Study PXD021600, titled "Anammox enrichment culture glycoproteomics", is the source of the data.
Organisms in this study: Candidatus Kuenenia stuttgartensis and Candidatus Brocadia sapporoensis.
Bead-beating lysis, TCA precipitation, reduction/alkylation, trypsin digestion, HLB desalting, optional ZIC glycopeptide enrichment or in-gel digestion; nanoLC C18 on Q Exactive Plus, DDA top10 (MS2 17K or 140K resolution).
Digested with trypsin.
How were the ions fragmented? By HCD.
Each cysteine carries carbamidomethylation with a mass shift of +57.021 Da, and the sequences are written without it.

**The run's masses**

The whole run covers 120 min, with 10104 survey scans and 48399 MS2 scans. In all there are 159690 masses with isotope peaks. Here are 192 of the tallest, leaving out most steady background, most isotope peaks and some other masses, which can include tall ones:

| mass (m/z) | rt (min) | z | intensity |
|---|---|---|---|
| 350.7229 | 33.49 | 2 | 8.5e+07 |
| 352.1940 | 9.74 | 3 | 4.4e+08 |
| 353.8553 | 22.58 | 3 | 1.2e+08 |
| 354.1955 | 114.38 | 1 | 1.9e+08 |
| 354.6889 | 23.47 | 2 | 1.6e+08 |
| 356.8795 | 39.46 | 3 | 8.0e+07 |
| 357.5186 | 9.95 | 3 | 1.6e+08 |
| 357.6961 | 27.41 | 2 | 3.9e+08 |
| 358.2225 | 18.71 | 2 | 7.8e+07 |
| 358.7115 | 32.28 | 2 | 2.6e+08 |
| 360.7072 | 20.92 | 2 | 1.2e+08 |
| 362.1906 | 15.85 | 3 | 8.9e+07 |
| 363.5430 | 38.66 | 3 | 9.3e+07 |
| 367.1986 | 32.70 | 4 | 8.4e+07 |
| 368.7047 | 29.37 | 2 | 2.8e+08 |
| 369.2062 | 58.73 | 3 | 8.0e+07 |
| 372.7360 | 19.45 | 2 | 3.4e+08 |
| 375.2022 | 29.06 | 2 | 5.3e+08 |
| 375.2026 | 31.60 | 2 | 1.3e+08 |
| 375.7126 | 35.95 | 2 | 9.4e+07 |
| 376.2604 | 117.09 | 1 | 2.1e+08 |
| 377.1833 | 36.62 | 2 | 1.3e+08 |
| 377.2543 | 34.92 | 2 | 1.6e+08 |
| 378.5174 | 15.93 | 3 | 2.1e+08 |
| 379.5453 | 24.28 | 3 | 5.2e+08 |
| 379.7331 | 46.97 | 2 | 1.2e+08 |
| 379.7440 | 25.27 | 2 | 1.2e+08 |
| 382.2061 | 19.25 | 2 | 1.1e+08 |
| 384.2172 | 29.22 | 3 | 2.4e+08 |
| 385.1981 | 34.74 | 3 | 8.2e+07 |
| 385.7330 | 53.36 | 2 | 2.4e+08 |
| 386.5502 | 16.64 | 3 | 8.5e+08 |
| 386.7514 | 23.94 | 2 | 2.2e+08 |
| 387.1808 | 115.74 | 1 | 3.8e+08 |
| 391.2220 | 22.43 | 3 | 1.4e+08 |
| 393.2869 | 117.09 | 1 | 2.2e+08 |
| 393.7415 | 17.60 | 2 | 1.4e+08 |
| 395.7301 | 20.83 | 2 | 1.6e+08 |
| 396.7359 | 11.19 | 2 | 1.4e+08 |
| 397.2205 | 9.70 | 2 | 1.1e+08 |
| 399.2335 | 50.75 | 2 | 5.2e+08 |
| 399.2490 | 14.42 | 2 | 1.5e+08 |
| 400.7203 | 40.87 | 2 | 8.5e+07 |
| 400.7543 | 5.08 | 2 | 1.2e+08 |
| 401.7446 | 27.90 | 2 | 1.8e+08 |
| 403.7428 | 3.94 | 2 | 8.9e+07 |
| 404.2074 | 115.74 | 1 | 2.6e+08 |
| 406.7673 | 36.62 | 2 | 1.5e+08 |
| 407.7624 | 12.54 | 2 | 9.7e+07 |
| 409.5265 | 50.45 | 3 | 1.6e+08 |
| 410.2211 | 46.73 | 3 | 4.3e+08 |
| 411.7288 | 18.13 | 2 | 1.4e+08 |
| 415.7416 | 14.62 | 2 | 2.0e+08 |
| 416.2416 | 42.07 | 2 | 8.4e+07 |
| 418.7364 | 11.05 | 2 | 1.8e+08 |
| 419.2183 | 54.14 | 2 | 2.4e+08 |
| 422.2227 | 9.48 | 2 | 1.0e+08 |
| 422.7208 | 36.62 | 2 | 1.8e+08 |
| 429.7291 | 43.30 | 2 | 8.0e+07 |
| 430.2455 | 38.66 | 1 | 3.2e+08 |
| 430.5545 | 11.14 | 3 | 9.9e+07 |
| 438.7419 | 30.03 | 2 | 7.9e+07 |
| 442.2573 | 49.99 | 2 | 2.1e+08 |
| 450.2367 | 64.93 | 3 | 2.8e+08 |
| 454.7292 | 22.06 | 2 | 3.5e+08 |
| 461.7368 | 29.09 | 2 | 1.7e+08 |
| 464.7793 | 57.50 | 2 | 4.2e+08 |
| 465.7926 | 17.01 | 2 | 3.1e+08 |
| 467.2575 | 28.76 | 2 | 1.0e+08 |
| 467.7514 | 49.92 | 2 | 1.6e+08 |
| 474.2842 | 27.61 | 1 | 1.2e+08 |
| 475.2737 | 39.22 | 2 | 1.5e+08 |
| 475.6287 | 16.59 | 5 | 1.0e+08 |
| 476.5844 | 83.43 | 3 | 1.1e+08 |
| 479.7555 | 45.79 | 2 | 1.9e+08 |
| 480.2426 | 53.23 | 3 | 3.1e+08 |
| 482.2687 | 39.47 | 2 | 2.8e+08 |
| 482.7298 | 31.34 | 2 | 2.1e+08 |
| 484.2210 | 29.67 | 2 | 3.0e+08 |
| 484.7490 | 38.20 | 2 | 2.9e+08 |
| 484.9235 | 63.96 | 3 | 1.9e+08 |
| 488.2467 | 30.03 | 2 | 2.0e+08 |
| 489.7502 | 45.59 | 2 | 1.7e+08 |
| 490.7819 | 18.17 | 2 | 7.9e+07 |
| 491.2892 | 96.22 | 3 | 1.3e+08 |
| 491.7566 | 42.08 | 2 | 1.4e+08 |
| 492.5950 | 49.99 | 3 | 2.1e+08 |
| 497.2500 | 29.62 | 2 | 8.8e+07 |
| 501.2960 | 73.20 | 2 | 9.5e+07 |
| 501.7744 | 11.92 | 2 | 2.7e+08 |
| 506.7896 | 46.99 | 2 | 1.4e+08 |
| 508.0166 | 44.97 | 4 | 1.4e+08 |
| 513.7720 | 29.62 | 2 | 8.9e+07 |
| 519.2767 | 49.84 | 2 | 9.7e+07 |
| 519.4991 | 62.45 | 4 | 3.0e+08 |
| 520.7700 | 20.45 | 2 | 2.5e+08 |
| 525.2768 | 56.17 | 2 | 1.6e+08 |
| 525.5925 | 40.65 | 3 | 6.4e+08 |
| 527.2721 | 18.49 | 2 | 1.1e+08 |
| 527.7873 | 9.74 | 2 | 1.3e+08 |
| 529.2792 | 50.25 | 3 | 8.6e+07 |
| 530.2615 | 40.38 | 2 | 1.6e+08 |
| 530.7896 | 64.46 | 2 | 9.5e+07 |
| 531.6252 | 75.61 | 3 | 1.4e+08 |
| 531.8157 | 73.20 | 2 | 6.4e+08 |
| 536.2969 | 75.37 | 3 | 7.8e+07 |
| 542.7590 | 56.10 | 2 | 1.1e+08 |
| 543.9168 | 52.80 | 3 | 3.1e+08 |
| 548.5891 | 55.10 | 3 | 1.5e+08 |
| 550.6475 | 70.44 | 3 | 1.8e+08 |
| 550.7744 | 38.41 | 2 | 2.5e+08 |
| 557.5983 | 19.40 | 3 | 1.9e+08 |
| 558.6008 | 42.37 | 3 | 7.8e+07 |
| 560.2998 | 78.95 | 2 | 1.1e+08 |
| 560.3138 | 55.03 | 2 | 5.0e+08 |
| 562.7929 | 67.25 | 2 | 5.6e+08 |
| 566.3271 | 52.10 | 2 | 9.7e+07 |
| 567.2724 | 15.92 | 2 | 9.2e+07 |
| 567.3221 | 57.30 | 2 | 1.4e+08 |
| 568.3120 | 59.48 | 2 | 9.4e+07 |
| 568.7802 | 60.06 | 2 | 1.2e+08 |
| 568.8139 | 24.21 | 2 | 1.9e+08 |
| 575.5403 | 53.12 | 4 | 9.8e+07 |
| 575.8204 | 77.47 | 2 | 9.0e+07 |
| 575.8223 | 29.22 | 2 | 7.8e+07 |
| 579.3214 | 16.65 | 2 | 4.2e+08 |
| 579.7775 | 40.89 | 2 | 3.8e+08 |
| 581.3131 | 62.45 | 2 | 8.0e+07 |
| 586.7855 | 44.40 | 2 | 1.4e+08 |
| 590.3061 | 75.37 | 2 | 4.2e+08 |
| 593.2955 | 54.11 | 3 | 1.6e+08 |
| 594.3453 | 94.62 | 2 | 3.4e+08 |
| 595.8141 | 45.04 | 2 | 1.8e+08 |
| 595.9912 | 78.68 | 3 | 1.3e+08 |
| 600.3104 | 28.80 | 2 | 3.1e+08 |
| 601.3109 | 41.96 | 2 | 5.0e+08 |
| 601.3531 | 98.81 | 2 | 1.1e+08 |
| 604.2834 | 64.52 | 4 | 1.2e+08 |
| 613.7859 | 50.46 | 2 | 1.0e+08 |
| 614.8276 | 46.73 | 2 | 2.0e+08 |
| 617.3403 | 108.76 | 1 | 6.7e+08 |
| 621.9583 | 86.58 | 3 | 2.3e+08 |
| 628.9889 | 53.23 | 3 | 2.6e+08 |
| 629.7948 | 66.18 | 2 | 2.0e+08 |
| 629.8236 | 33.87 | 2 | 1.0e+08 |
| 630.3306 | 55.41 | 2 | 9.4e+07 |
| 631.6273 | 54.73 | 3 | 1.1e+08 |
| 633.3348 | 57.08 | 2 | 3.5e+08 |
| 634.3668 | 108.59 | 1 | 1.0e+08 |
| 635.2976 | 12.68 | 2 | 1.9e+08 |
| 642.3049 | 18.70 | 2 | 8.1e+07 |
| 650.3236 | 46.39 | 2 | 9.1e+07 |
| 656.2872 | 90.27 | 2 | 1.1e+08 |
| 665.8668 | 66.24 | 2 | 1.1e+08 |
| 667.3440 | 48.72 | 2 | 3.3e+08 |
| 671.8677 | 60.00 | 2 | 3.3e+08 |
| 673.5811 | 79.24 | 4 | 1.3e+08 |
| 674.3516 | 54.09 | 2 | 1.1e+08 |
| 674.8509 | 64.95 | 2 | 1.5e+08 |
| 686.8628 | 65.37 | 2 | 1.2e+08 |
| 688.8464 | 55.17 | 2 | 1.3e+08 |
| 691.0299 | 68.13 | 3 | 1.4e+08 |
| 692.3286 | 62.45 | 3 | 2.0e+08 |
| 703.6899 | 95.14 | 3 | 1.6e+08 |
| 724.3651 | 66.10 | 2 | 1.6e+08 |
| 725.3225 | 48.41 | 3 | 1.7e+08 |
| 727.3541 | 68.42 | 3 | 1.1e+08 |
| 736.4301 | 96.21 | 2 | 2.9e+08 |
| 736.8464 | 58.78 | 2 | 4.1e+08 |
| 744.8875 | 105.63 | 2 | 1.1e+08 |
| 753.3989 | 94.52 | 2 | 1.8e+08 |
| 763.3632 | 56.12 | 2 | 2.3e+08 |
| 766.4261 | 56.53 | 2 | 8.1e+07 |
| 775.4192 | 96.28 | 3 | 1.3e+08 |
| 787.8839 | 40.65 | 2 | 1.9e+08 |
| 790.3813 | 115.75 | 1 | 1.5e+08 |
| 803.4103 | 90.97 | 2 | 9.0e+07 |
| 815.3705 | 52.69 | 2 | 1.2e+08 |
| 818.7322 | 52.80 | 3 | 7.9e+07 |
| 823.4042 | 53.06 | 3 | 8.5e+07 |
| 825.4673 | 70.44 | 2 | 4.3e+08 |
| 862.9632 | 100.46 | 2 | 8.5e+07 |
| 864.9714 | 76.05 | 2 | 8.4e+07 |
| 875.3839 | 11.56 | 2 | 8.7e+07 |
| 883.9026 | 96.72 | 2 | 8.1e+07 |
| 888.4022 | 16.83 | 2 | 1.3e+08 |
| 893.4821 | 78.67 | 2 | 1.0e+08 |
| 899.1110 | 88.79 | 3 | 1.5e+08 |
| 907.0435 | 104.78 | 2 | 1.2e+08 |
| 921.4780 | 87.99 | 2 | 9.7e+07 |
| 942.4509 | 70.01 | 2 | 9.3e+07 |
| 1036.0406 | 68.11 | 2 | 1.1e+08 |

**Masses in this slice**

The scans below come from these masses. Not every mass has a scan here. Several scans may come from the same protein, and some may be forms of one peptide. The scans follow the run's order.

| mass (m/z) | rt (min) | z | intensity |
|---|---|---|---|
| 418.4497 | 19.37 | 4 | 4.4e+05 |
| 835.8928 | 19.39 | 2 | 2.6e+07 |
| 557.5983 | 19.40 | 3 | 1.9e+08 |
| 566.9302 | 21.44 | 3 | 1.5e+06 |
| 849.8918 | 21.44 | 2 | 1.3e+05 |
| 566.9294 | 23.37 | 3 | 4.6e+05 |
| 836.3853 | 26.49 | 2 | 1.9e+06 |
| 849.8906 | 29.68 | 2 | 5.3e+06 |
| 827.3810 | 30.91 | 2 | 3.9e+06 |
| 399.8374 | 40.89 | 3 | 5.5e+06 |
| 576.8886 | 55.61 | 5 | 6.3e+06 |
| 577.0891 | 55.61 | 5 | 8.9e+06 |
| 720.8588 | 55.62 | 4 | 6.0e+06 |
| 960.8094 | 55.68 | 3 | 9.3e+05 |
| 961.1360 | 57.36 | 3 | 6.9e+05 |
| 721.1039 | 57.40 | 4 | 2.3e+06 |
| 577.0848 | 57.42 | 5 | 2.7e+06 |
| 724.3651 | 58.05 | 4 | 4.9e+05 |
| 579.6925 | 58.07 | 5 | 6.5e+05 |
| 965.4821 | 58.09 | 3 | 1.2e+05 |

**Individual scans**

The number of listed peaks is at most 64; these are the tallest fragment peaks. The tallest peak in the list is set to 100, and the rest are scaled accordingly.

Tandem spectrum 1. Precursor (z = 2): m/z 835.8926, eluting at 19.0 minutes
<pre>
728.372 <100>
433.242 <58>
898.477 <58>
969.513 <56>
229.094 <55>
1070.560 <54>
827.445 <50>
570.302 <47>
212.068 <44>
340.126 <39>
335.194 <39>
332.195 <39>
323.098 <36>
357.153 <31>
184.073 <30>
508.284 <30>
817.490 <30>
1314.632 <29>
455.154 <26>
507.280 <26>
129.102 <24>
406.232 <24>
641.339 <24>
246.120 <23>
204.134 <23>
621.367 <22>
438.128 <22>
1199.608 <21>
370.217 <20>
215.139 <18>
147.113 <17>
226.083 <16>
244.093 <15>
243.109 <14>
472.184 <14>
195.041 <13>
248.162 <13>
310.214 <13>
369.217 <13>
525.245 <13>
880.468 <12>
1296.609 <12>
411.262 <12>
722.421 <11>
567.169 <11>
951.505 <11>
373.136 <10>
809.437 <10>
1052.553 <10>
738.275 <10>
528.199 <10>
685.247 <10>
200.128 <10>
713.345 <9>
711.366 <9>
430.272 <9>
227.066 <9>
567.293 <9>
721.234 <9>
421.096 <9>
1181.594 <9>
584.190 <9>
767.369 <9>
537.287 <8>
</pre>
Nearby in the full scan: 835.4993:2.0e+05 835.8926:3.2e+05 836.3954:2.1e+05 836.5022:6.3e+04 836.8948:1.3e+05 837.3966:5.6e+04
Proposed peptides:
1. NNQDETAAVSAHTGAGK [0.99]
Matched peaks:
728.372  y8
433.242  y5
898.477  y10
969.513  y11
229.094  b2
1070.560  y12
827.445  y9
570.302  y6
212.068  b2-NH3
340.126  b3-NH3
332.195  y4
357.153  b3
1314.632  y14
455.154  b4-NH3
129.102  y1-H2O
641.339  y7
204.134  y2
1199.608  y13
147.113  y1
244.093  QD internal
243.109  NQ internal
472.184  b4
880.468  y10-H2O
951.505  y11-H2O
373.136  QDE internal
809.437  y9-H2O
1052.553  y12-H2O
685.247  b6-NH3
1181.594  y13-H2O

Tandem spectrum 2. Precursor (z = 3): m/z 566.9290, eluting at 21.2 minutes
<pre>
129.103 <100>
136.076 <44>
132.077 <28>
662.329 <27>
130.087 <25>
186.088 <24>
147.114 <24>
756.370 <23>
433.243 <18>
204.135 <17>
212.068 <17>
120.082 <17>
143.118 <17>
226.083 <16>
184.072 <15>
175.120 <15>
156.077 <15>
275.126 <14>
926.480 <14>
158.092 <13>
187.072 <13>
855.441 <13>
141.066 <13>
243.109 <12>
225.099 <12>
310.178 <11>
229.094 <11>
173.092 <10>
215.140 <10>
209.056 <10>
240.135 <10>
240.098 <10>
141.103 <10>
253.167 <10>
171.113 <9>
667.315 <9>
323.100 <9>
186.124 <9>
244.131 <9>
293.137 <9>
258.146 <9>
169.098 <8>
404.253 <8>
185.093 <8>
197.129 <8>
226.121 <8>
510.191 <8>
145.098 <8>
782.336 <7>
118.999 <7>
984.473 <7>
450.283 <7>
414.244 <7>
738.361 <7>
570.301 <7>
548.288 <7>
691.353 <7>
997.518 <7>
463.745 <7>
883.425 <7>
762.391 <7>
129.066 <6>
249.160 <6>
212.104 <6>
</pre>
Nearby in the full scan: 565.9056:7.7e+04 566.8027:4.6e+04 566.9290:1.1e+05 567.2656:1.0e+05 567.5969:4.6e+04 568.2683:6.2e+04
Compared with scan 1, this peptide measures about 27.99 Da heavier. Shared peaks include scan 1's b2, y1, y2, y5 and y6. Shifted by that mass: scan 1's y8 to 756.370, y9 to 855.441, y10 to 926.480, y11 to 997.518.
Proposed peptides:
1. NNQDETAAVS(fo)AHTGAGK [0.85]
2. something unlisted [0.15]
Matched peaks:
129.103  y1-H2O
130.087  y1-NH3
186.088  GAG internal
147.114  y1
756.370  y8
433.243  y5
204.135  y2
212.068  b2-NH3
926.480  y10
855.441  y9
229.094  b2
186.124  y2-H2O
244.131  TAA internal
258.146  y3-NH3
226.121  TAA-H2O internal
738.361  y8-H2O
570.301  y6
997.518  y11
463.745  y10^2

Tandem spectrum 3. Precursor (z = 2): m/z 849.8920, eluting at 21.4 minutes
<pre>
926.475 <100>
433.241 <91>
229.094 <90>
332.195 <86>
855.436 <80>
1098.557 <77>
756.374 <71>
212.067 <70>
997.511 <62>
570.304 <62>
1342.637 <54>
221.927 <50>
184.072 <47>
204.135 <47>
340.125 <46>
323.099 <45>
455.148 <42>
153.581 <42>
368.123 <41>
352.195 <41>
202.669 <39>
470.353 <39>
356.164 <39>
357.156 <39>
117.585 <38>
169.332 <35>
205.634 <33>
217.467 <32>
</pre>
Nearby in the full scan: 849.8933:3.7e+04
The same neutral mass as scan 2, at another charge and at about the same time. Recurring here: scan 2's b2, y2, y5, y6, y8, y9, y10 and y11.
Proposed peptides:
1. NNQDETAAVS(fo)AHTGAGK [0.85]
2. something unlisted [0.15]
Matched peaks:
926.475  y10
433.241  y5
229.094  b2
332.195  y4
855.436  y9
1098.557  y12
756.374  y8
212.067  b2-NH3
997.511  y11
570.304  y6
1342.637  y14
204.135  y2
340.125  b3-NH3
455.148  b4-NH3
357.156  b3

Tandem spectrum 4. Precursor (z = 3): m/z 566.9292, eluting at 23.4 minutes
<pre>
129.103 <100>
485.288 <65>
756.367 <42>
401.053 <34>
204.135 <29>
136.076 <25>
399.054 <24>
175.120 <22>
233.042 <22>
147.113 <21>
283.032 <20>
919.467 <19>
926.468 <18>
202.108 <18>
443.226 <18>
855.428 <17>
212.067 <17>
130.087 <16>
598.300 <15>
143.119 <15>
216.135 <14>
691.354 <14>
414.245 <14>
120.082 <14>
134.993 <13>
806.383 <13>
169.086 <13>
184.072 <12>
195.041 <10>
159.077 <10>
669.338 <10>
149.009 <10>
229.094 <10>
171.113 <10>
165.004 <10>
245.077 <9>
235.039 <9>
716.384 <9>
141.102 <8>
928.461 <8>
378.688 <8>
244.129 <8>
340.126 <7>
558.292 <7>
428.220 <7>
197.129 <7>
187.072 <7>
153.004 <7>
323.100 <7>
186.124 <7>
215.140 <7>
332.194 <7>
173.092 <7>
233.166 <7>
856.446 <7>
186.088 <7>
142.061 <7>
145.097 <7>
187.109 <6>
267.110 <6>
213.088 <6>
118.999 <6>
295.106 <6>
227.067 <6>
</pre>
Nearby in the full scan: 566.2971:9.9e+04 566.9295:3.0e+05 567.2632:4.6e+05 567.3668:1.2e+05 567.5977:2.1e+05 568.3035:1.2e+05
The same precursor as scan 2, but 2 min later. A modification may sit on another residue here, which would move the fragments between the two sites. The peaks in common include that scan's b2, y1, y2, y8, y9 and y10.
Proposed peptides:
1. NNQDETAAVSAHT(fo)GAGK [0.90]
Matched peaks:
129.103  y1-H2O
756.367  y8
204.135  y2
147.113  y1
926.468  y10
443.226  y5-H2O
855.428  y9
212.067  b2-NH3
130.087  y1-NH3
598.300  y6
669.338  y7
229.094  b2
378.688  y8^2
244.129  TAA internal
340.126  b3-NH3
428.220  y9^2
186.124  y2-H2O
332.194  y4
186.088  GAG internal
187.109  y2-NH3

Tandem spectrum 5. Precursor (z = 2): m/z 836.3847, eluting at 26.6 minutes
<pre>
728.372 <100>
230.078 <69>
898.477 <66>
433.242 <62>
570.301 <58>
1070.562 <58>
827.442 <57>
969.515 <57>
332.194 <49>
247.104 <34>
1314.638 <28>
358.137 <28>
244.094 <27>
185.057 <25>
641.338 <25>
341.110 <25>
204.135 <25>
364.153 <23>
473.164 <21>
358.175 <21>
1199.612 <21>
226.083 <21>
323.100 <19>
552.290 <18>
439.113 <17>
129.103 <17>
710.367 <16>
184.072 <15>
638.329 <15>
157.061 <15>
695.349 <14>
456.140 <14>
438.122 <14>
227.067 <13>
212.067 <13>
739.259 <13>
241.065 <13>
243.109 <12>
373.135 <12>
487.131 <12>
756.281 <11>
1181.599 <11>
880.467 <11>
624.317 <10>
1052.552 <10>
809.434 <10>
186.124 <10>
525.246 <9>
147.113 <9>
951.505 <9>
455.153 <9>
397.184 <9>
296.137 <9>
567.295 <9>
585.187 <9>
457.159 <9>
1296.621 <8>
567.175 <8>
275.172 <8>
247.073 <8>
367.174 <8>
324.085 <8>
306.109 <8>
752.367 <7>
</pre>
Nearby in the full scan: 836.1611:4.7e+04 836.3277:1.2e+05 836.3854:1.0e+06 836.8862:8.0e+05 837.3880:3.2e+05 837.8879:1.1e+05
Against scan 1, this peptide measures about 0.98 Da heavier. Recurring here: that scan's y7, y8, y9, y10, y11, y12, y13 and y14. Shifted by that mass: scan 1's b2 to 230.078, b3 to 358.137, b4 to 473.164.
Proposed peptides:
1. NN(deam)QDETAAVSAHTGAGK [0.55]
2. N(deam)NQDETAAVSAHTGAGK [0.40]
The site of the modification is ambiguous.
Matched peaks (first sequence):
728.372  y8
230.078  b2
898.477  y10
433.242  y5
570.301  y6
1070.562  y12
827.442  y9
969.515  y11
332.194  y4
1314.638  y14
358.137  b3
244.094  N(deam)Q internal
641.338  y7
341.110  b3-NH3
204.135  y2
473.164  b4
1199.612  y13
552.290  y6-H2O
129.103  y1-H2O
710.367  y8-H2O
456.140  b4-NH3
212.067  b2-H2O
373.135  QDE internal
756.281  b7-H2O
1181.599  y13-H2O
880.467  y10-H2O
624.317  y7-NH3
1052.552  y12-H2O
809.434  y9-H2O
186.124  y2-H2O
147.113  y1
951.505  y11-H2O
455.153  b4-H2O
397.184  SAHT internal
296.137  SAH internal
585.187  b5-NH3
1296.621  y14-H2O
275.172  y3
367.174  AHTG internal

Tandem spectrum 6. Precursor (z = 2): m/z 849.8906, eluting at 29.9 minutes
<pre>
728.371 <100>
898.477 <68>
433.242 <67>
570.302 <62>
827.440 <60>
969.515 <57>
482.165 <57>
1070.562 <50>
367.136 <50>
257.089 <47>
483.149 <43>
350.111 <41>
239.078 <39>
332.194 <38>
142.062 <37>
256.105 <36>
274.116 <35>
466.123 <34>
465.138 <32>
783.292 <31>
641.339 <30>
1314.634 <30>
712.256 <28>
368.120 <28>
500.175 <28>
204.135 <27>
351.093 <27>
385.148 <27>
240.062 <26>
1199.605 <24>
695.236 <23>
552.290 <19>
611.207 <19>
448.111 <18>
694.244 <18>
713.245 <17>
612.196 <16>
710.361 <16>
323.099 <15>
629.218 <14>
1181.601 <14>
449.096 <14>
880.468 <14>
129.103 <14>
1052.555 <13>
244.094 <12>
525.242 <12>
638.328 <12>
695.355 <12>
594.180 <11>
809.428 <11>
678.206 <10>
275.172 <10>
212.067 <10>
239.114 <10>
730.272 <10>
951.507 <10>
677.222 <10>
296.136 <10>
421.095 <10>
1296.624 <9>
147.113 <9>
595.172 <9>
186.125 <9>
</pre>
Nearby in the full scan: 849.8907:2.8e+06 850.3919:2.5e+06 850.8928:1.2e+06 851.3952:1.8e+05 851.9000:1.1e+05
Same neutral mass as scan 4, at another charge, but 6 min later. A modification may sit on another residue here, which would move the fragments between the two sites. Recurring here: scan 4's y1, y2 and y4.
Proposed peptides:
1. (fo)-NNQDETAAVSAHTGAGK [0.55]
2. something unlisted [0.45]
Matched peaks:
728.371  y8
898.477  y10
433.242  y5
570.302  y6
827.440  y9
969.515  y11
482.165  b4-H2O
1070.562  y12
367.136  b3-H2O
257.089  b2
483.149  b4-NH3
239.078  b2-H2O
332.194  y4
783.292  b7-H2O
641.339  y7
1314.634  y14
712.256  b6-H2O
368.120  b3-NH3
500.175  b4
204.135  y2
385.148  b3
240.062  b2-NH3
1199.605  y13
552.290  y6-H2O
611.207  b5-H2O
713.245  b6-NH3
612.196  b5-NH3
710.361  y8-H2O
629.218  b5
1181.601  y13-H2O
880.468  y10-H2O
129.103  y1-H2O
1052.555  y12-H2O
244.094  QD internal
809.428  y9-H2O
275.172  y3
239.114  HT internal
730.272  b6
951.507  y11-H2O
296.136  SAH internal
1296.624  y14-H2O
147.113  y1
186.125  y2-H2O

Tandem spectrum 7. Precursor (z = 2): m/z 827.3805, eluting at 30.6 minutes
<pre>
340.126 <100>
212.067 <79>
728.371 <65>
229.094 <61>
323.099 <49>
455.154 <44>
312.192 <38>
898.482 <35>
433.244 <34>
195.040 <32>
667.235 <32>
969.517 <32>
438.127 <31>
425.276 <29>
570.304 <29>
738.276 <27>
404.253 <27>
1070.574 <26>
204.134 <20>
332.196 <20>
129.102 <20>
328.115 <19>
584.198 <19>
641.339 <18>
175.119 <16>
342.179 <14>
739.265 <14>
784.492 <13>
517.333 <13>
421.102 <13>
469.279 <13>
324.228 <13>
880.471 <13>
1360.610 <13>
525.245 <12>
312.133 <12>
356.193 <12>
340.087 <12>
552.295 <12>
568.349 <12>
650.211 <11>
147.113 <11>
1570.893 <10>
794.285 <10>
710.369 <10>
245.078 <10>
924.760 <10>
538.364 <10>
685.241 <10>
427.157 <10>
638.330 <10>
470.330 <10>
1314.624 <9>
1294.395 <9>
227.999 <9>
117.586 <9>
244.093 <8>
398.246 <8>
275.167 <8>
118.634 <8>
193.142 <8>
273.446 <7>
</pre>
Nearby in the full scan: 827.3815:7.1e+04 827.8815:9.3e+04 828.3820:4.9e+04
Proposed peptides:
1. N(-nh3)NQDETAAVSAHTGAGK [0.25]
2. NN(-nh3)QDETAAVSAHTGAGK [0.25]
3. NNQ(-nh3)DETAAVSAHTGAGK [0.20]
4. something unlisted [0.30]
The site of the modification is ambiguous.
Matched peaks (first sequence):
340.126  b3
212.067  b2
728.371  y8
323.099  b3-NH3
455.154  b4
898.482  y10
433.244  y5
195.040  b2-NH3
667.235  b6-H2O
969.517  y11
438.127  b4-NH3
570.304  y6
738.276  b7-H2O
1070.574  y12
204.134  y2
332.196  y4
129.102  y1-H2O
584.198  b5
641.339  y7
739.265  b7-NH3
880.471  y10-H2O
312.133  a3
552.295  y6-H2O
147.113  y1
710.369  y8-H2O
245.078  DE internal
685.241  b6
427.157  a4
1314.624  y14
244.093  QD internal
275.167  y3

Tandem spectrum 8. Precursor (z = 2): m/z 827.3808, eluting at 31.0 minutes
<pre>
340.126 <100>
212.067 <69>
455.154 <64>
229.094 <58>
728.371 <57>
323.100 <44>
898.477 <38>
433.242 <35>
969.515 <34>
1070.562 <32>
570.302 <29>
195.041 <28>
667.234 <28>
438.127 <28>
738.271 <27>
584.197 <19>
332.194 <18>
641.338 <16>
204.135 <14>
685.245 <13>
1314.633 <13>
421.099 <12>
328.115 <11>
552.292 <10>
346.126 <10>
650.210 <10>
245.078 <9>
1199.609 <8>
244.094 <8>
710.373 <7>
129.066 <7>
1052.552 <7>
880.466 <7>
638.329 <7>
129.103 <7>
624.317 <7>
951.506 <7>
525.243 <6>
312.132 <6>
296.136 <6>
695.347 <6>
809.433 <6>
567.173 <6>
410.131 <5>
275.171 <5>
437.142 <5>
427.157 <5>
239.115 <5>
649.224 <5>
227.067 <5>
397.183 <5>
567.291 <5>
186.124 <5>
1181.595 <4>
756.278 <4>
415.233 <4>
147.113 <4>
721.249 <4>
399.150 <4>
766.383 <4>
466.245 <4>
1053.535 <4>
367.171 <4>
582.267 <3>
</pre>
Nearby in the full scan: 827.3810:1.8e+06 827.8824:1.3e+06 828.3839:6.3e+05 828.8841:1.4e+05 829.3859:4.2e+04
Proposed peptides:
1. N(-nh3)NQDETAAVSAHTGAGK [0.30]
2. NN(-nh3)QDETAAVSAHTGAGK [0.30]
3. NNQ(-nh3)DETAAVSAHTGAGK [0.15]
4. something unlisted [0.25]
The site of the modification is ambiguous.
Matched peaks (first sequence):
340.126  b3
212.067  b2
455.154  b4
728.371  y8
323.100  b3-NH3
898.477  y10
433.242  y5
969.515  y11
1070.562  y12
570.302  y6
195.041  b2-NH3
667.234  b6-H2O
438.127  b4-NH3
738.271  b7-H2O
584.197  b5
332.194  y4
641.338  y7
204.135  y2
685.245  b6
1314.633  y14
328.115  DET-H2O internal
552.292  y6-H2O
346.126  DET internal
245.078  DE internal
1199.609  y13
244.094  QD internal
129.066  GA internal
1052.552  y12-H2O
880.466  y10-H2O
129.103  y1-H2O
624.317  y7-NH3
951.506  y11-H2O
312.132  a3
296.136  SAH internal
809.433  y9-H2O
567.173  b5-NH3
275.171  y3
437.142  b4-H2O
427.157  a4
239.115  HT internal
227.067  DE-H2O internal
397.183  SAHT internal
186.124  y2-H2O
1181.595  y13-H2O
756.278  b7
415.233  y5-H2O
147.113  y1
1053.535  y12-NH3
367.171  AHTG internal

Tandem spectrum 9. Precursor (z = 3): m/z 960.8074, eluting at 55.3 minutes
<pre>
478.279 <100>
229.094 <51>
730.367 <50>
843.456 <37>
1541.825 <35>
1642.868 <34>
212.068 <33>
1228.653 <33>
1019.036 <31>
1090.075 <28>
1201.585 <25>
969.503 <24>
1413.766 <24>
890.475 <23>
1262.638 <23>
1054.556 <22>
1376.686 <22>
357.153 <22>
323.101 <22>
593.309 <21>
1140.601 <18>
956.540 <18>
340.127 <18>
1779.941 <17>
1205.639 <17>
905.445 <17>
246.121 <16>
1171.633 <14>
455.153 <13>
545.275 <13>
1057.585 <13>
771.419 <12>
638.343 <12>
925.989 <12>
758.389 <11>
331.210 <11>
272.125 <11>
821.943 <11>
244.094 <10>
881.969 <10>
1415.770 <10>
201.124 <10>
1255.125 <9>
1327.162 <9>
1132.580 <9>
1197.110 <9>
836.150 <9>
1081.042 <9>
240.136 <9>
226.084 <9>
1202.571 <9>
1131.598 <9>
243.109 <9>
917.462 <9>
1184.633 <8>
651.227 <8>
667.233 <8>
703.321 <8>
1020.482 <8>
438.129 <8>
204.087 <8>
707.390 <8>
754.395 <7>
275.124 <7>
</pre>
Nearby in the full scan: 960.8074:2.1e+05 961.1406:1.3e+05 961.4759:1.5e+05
Relative to scan 1, this peptide measures about 1209.63 Da heavier. Recurring here: scan 1's b2 and b3. Shifted by that mass: that scan's y2 to 1413.766 (y13 here), y4 to 1541.825 (y15 here), y5 to 1642.868 (y16 here), y6 to 1779.941 (y17 here).
Proposed peptides:
1. NNQDETAAVSAHTGAGKGNTIIHDFGVR [0.99]
Matched peaks:
478.279  y4
229.094  b2
730.367  y6
843.456  y7
1541.825  y15
1642.868  y16
212.068  b2-NH3
1228.653  y11
1019.036  y20^2
1090.075  y22^2
969.503  y19^2
1413.766  y13
890.475  y17^2
1262.638  y25^2
1054.556  y21^2
357.153  b3
593.309  y5
1140.601  y23^2
956.540  y8
340.127  b3-NH3
1779.941  y17
1171.633  y10
455.153  b4-NH3
1057.585  y9
771.419  y15^2
925.989  y18^2
331.210  y3
821.943  y16^2
244.094  QD internal
881.969  y17-NH3^2
1131.598  y23-H2O^2
243.109  NQ internal
917.462  y18-NH3^2
707.390  y13^2

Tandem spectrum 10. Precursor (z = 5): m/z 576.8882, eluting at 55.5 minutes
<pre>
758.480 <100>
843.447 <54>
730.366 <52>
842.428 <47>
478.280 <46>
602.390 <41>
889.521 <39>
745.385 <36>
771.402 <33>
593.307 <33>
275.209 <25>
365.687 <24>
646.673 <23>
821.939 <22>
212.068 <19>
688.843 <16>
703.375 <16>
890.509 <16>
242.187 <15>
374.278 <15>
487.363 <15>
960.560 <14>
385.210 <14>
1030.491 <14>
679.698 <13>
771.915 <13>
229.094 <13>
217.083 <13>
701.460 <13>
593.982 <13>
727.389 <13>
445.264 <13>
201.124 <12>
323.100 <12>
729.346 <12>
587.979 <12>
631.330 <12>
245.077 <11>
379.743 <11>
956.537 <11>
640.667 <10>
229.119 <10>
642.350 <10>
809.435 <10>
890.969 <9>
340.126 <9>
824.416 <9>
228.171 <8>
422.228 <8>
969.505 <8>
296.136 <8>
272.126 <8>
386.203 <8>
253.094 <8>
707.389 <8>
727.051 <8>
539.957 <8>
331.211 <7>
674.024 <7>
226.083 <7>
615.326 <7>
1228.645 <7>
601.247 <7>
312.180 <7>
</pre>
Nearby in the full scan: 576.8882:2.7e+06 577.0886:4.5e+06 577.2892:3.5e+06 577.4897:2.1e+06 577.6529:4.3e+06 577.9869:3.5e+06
The same neutral mass as scan 9, in a different charge state and at about the same time. Shared peaks include scan 9's y5, y6, y7, y8, y11, y13^2, y16^2 and y19^2.
Proposed peptides:
1. NNQDETAAVSAHTGAGKGNTIIHDFGVR [0.99]
Matched peaks:
843.447  y7
730.366  y6
478.280  y4
593.307  y5
365.687  y6^2
646.673  y19^3
821.939  y16^2
212.068  b2-NH3
703.375  y21^3
679.698  y20^3
229.094  b2
593.982  y17^3
727.389  y22^3+i
956.537  y8
340.126  b3-NH3
422.228  y7^2
969.505  y19^2
296.136  SAH internal
386.203  GNTI internal
707.389  y13^2
727.051  y22^3
331.211  y3
1228.645  y11
Another precursor seems to contribute: LKLDGDEAMGVDIVKK (3+), giving b2 242.187, y2 275.209, y3 374.278, y4 487.363, y5 602.390, b6 642.350, y6 701.460, y7 758.480, b8 842.428, y8 889.521, y9 960.560, b10 1030.491

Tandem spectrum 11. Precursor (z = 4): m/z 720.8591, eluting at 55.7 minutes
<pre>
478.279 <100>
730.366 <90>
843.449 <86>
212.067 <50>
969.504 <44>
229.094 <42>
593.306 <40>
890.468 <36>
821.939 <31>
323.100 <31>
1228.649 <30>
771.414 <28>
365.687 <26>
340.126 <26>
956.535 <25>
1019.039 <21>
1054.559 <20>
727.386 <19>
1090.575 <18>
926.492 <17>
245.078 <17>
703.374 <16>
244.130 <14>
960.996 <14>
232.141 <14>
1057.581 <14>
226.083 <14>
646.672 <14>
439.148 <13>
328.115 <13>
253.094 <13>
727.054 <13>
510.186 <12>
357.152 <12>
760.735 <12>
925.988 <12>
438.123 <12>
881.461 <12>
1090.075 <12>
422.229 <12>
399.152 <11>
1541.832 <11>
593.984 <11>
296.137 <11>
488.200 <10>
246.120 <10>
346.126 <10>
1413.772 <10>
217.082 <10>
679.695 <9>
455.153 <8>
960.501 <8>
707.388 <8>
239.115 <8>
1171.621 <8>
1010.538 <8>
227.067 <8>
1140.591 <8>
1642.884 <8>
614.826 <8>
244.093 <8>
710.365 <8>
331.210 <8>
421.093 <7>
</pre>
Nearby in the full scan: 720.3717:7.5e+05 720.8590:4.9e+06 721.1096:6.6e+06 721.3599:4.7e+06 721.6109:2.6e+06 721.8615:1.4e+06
Same neutral mass as scan 10, at another charge and at about the same time. Shared peaks include scan 10's y13^2, y16^2, y17^3, y19^2, y19^3, y20^3, y21^3 and y22^3.
Proposed peptides:
1. NNQDETAAVSAHTGAGKGNTIIHDFGVR [0.99]
Matched peaks:
478.279  y4
730.366  y6
843.449  y7
212.067  b2-NH3
969.504  y19^2
229.094  b2
593.306  y5
890.468  y17^2
821.939  y16^2
1228.649  y11
771.414  y15^2
365.687  y6^2
340.126  b3-NH3
956.535  y8
1019.039  y20^2
1054.559  y21^2
727.386  y22^3+i
1090.575  y22^2+i
926.492  y18^2+i
245.078  DE internal
703.374  y21^3
244.130  TAA internal
960.996  y19-NH3^2
1057.581  y9
646.672  y19^3
328.115  DET-H2O internal
253.094  HD internal
727.054  y22^3
357.152  b3
760.735  y23^3
925.988  y18^2
881.461  y17-H2O^2
1090.075  y22^2
422.229  y7^2
1541.832  y15
593.984  y17^3
296.137  SAH internal
346.126  DET internal
1413.772  y13
217.082  DE-CO internal
679.695  y20^3
455.153  b4-NH3
960.501  y19-H2O^2
707.388  y13^2
239.115  HT internal
1171.621  y10
227.067  DE-H2O internal
1140.591  y23^2
1642.884  y16
614.826  y11^2
244.093  QD internal
331.210  y3

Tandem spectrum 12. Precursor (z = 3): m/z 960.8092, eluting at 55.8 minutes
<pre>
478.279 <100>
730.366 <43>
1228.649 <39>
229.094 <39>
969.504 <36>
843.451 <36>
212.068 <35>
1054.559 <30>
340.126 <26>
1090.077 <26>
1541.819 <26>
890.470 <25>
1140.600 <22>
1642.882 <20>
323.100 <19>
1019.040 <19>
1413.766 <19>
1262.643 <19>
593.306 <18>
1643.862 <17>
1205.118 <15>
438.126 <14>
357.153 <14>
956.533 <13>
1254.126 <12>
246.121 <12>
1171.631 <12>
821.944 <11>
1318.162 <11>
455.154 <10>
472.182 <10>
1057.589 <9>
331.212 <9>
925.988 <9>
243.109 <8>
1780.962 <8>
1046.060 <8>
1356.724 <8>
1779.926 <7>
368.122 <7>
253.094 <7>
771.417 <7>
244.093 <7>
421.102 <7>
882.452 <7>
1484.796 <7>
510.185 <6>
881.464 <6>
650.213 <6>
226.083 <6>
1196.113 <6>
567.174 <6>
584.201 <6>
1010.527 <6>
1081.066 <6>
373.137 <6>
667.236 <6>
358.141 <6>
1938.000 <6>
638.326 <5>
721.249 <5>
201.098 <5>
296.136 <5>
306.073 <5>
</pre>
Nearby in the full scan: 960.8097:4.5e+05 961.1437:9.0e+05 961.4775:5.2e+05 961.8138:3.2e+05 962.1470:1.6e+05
The same neutral mass as scan 10, at another charge and at about the same time. Recurring here: that scan's y4, y5, y6, y7, y8, y11, y16^2 and y19^2.
Proposed peptides:
1. NNQDETAAVSAHTGAGKGNTIIHDFGVR [0.99]
Matched peaks:
478.279  y4
730.366  y6
1228.649  y11
229.094  b2
969.504  y19^2
843.451  y7
212.068  b2-NH3
1054.559  y21^2
340.126  b3-NH3
1090.077  y22^2
1541.819  y15
890.470  y17^2
1140.600  y23^2
1642.882  y16
1019.040  y20^2
1413.766  y13
1262.643  y25^2
593.306  y5
1205.118  y24^2
357.153  b3
956.533  y8
1254.126  y25-NH3^2
1171.631  y10
821.944  y16^2
1318.162  y26-NH3^2
455.154  b4-NH3
472.182  b4
1057.589  y9
331.212  y3
925.988  y18^2
243.109  NQ internal
1779.926  y17
253.094  HD internal
771.417  y15^2
244.093  QD internal
1484.796  y14
881.464  y17-H2O^2
1196.113  y24-H2O^2
584.201  b5-NH3
1010.527  y20-NH3^2
1081.066  y22-H2O^2
373.137  QDE internal
1938.000  y19
201.098  a2
296.136  SAH internal

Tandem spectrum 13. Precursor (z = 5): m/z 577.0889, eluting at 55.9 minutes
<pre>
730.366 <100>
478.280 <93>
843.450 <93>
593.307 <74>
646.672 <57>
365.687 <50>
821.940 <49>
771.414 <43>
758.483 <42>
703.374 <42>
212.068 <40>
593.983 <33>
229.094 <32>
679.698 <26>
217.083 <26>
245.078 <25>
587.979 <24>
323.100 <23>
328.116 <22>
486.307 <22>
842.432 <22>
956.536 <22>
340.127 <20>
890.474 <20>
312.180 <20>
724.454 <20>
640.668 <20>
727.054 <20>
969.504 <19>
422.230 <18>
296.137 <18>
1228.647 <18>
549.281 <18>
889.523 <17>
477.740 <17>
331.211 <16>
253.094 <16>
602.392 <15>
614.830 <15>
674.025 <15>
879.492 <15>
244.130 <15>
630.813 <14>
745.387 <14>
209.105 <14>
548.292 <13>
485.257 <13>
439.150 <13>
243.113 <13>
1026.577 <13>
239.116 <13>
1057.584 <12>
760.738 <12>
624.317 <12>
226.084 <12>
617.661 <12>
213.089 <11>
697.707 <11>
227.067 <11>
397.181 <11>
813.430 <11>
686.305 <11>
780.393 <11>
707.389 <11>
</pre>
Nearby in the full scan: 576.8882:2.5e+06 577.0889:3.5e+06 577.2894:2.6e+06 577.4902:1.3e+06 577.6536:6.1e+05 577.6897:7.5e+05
Proposed peptides:
1. NNQDETAAVSAHTGAGKGNTIIHDFGVR selected as M+1 [0.98]
Matched peaks:
730.366  y6
478.280  y4
843.450  y7
593.307  y5
646.672  y19^3
365.687  y6^2
821.940  y16^2
771.414  y15^2
703.374  y21^3
212.068  b2-NH3
593.983  y17^3
229.094  b2
679.698  y20^3
217.083  DE-CO internal
245.078  DE internal
956.536  y8
340.127  b3-NH3
890.474  y17^2
727.054  y22^3
969.504  y19^2
422.230  y7^2
296.137  SAH internal
1228.647  y11
331.211  y3
253.094  HD internal
614.830  y11^2
244.130  y6^3
209.105  AH internal
548.292  y16^3
239.116  HT internal
1057.584  y9
760.738  y23^3
617.661  y18^3
227.067  DE-H2O internal
397.181  SAHT internal
813.430  y16-NH3^2
707.389  y13^2

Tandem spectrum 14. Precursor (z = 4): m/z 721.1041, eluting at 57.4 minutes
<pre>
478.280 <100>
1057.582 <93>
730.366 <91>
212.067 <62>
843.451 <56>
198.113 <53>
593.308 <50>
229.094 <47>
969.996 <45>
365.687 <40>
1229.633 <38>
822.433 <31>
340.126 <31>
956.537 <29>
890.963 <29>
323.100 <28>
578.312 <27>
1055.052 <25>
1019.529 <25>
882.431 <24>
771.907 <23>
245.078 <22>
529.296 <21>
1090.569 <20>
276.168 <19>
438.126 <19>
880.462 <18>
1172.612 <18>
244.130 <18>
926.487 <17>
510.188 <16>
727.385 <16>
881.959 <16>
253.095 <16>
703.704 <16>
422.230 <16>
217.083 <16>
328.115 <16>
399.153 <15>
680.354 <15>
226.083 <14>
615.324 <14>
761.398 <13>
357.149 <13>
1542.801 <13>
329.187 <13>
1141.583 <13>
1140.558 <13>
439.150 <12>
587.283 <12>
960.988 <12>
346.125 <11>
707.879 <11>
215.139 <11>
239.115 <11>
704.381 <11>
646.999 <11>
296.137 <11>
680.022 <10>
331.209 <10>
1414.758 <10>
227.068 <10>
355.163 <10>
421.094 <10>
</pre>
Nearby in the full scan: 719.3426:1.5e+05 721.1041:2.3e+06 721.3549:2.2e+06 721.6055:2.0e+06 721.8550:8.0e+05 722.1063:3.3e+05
Compared with scan 11, this peptide measures about 0.98 Da heavier. Shared peaks include that scan's y4, y5, y6, y6^2, y7, y7^2, y8 and y9. Moved by the same mass, divided by the ion's charge: scan 11's y10 to 1172.612, y11 to 1229.633, y11^2 to 615.324, y13 to 1414.758, y13^2 to 707.879.
Proposed peptides:
1. NNQDETAAVSAHTGAGKGN(deam)TIIHDFGVR [0.99]
Matched peaks:
478.280  y4
1057.582  y9
730.366  y6
212.067  b2-NH3
843.451  y7
593.308  y5
229.094  b2
969.996  y19^2
365.687  y6^2
1229.633  y11
822.433  y16^2
340.126  b3-NH3
956.537  y8
890.963  y17^2
1055.052  y21^2
1019.529  y20^2
771.907  y15^2
245.078  DE internal
529.296  y9^2
1090.569  y22^2
1172.612  y10
244.130  y6^3
926.487  y18^2
727.385  y22^3
881.959  y17-H2O^2
253.095  HD internal
703.704  y21^3
422.230  y7^2
217.083  N(deam)T internal
328.115  DET-H2O internal
680.354  y20^3+i
615.324  y11^2
357.149  b3
1542.801  y15
960.988  y19-H2O^2
346.125  DET internal
707.879  y13^2
215.139  TI internal
239.115  HT internal
646.999  y19^3
296.137  SAH internal
680.022  y20^3
331.209  y3
1414.758  y13
227.068  DE-H2O internal

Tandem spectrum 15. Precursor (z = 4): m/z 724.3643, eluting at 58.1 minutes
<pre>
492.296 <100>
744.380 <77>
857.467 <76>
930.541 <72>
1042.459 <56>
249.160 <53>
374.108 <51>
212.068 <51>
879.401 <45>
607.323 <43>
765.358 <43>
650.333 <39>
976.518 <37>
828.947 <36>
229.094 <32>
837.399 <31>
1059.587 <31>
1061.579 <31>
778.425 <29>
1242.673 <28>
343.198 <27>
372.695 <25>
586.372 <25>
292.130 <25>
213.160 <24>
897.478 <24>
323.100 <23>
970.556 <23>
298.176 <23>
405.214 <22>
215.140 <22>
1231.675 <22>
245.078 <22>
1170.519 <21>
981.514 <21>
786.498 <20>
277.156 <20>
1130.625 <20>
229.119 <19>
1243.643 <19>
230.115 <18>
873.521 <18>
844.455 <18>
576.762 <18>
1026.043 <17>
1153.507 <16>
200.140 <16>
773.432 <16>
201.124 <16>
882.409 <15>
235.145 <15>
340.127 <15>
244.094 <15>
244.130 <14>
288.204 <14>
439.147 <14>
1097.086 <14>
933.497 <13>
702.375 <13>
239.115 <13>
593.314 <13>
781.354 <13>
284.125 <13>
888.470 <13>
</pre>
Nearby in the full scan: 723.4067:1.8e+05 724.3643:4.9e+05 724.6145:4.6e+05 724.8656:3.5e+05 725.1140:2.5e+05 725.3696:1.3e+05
Relative to scan 11, this peptide measures about 14.02 Da heavier. The peaks in common include that scan's b2. Moved by the same mass, divided by the ion's charge: scan 11's y4 to 492.296, y5 to 607.323, y6 to 744.380, y6^2 to 372.695, y7 to 857.467.
Proposed peptides:
1. NNQDETAAVSAHTGAGKGNTIIHDFGVR(me) [0.85]
2. something unlisted [0.15]
Matched peaks:
492.296  y4
744.380  y6
857.467  y7
212.068  b2-NH3
607.323  y5
976.518  y19^2
828.947  y16^2
229.094  b2
778.425  y15^2
1242.673  y11
343.198  TAAV internal
372.695  y6^2
897.478  y17^2
970.556  y8
230.115  TGA internal
1026.043  y20^2
340.127  b3-NH3
244.130  TAA internal
288.204  y2
1097.086  y22^2
888.470  y17-H2O^2

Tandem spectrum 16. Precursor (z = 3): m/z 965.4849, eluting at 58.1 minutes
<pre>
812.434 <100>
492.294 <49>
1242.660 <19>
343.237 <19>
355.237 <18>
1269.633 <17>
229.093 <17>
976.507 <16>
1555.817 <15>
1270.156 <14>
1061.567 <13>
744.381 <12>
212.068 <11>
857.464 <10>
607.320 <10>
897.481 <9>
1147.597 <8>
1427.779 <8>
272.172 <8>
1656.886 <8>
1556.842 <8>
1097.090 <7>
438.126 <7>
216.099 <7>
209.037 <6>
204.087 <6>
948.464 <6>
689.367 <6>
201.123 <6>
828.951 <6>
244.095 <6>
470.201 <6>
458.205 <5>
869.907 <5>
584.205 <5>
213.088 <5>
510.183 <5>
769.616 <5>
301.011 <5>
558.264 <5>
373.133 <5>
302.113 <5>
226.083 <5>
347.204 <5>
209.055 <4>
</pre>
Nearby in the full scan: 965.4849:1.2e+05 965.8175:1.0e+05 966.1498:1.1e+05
The same neutral mass as scan 15, at another charge and at about the same time. The peaks in common include that scan's y5, y6, y7, y11, y16^2, y17^2, y19^2 and y22^2.
Proposed peptides:
1. NNQDETAAVSAHTGAGKGNTIIHDFGVR(me) [0.80]
2. NNQDETAAVSAHTGAGKGNTIIHD(me)FGVR [0.05]
3. something unlisted [0.15]
The site of the modification is ambiguous.
Matched peaks (first sequence):
492.294  y4
1242.660  y11
1269.633  y25^2
229.093  b2
976.507  y19^2
1555.817  y15
1061.567  y21^2
744.381  y6
212.068  b2-NH3
857.464  y7
607.320  y5
897.481  y17^2
1147.597  y23^2
1427.779  y13
1656.886  y16
1097.090  y22^2
216.099  NT internal
828.951  y16^2
244.095  QD internal
584.205  b5-NH3

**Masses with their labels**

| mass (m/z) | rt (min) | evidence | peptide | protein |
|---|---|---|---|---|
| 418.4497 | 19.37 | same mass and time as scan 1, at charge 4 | NNQDETAAVSAHTGAGK | Putative outer membrane protein (OMP) (Q1PZX1) |
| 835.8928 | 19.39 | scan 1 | NNQDETAAVSAHTGAGK | Putative outer membrane protein (OMP) (Q1PZX1) |
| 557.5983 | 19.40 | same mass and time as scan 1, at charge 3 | NNQDETAAVSAHTGAGK | Putative outer membrane protein (OMP) (Q1PZX1) |
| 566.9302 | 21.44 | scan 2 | NNQDETAAVS(fo)AHTGAGK | Putative outer membrane protein (OMP) (Q1PZX1) |
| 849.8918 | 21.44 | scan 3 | NNQDETAAVS(fo)AHTGAGK | Putative outer membrane protein (OMP) (Q1PZX1) |
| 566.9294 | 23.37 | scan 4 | NNQDETAAVSAHT(fo)GAGK | Putative outer membrane protein (OMP) (Q1PZX1) |
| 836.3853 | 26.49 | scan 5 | NN(deam)QDETAAVSAHTGAGK (site uncertain) | Putative outer membrane protein (OMP) (Q1PZX1) |
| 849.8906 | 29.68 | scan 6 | (fo)-NNQDETAAVSAHTGAGK (uncertain) | Putative outer membrane protein (OMP) (Q1PZX1), if the peptide is right |
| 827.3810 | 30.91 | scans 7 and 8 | N(-nh3)NQDETAAVSAHTGAGK (only a guess) | Putative outer membrane protein (OMP) (Q1PZX1), if the peptide is right |
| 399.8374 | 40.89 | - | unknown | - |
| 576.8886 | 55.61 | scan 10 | NNQDETAAVSAHTGAGKGNTIIHDFGVR | Putative outer membrane protein (OMP) (Q1PZX1) |
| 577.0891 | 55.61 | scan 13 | NNQDETAAVSAHTGAGKGNTIIHDFGVR selected as M+1 | Putative outer membrane protein (OMP) (Q1PZX1) |
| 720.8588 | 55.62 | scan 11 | NNQDETAAVSAHTGAGKGNTIIHDFGVR | Putative outer membrane protein (OMP) (Q1PZX1) |
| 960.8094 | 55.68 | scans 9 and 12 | NNQDETAAVSAHTGAGKGNTIIHDFGVR | Putative outer membrane protein (OMP) (Q1PZX1) |
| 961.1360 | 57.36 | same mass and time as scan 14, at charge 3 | NNQDETAAVSAHTGAGKGN(deam)TIIHDFGVR | Putative outer membrane protein (OMP) (Q1PZX1) |
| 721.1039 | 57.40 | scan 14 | NNQDETAAVSAHTGAGKGN(deam)TIIHDFGVR | Putative outer membrane protein (OMP) (Q1PZX1) |
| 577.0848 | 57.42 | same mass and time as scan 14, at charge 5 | NNQDETAAVSAHTGAGKGN(deam)TIIHDFGVR | Putative outer membrane protein (OMP) (Q1PZX1) |
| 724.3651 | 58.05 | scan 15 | NNQDETAAVSAHTGAGKGNTIIHDFGVR(me) | Putative outer membrane protein (OMP) (Q1PZX1) |
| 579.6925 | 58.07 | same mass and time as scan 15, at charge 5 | NNQDETAAVSAHTGAGKGNTIIHDFGVR(me) | Putative outer membrane protein (OMP) (Q1PZX1) |
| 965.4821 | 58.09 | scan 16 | NNQDETAAVSAHTGAGKGNTIIHDFGVR(me) (site uncertain) | Putative outer membrane protein (OMP) (Q1PZX1) |

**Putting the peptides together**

- Scans 1, 2, 3, 4, 5, 9, 10, 11, 12, 13, 14, 15 and 16: 2 peptides of Putative outer membrane protein (OMP) (KSMBR1_1628, Q1PZX1, Kuenenia stuttgartiensis). These scans cover residues 327-354 of its 556 residues. Scans 6, 7 and 8 may belong here too.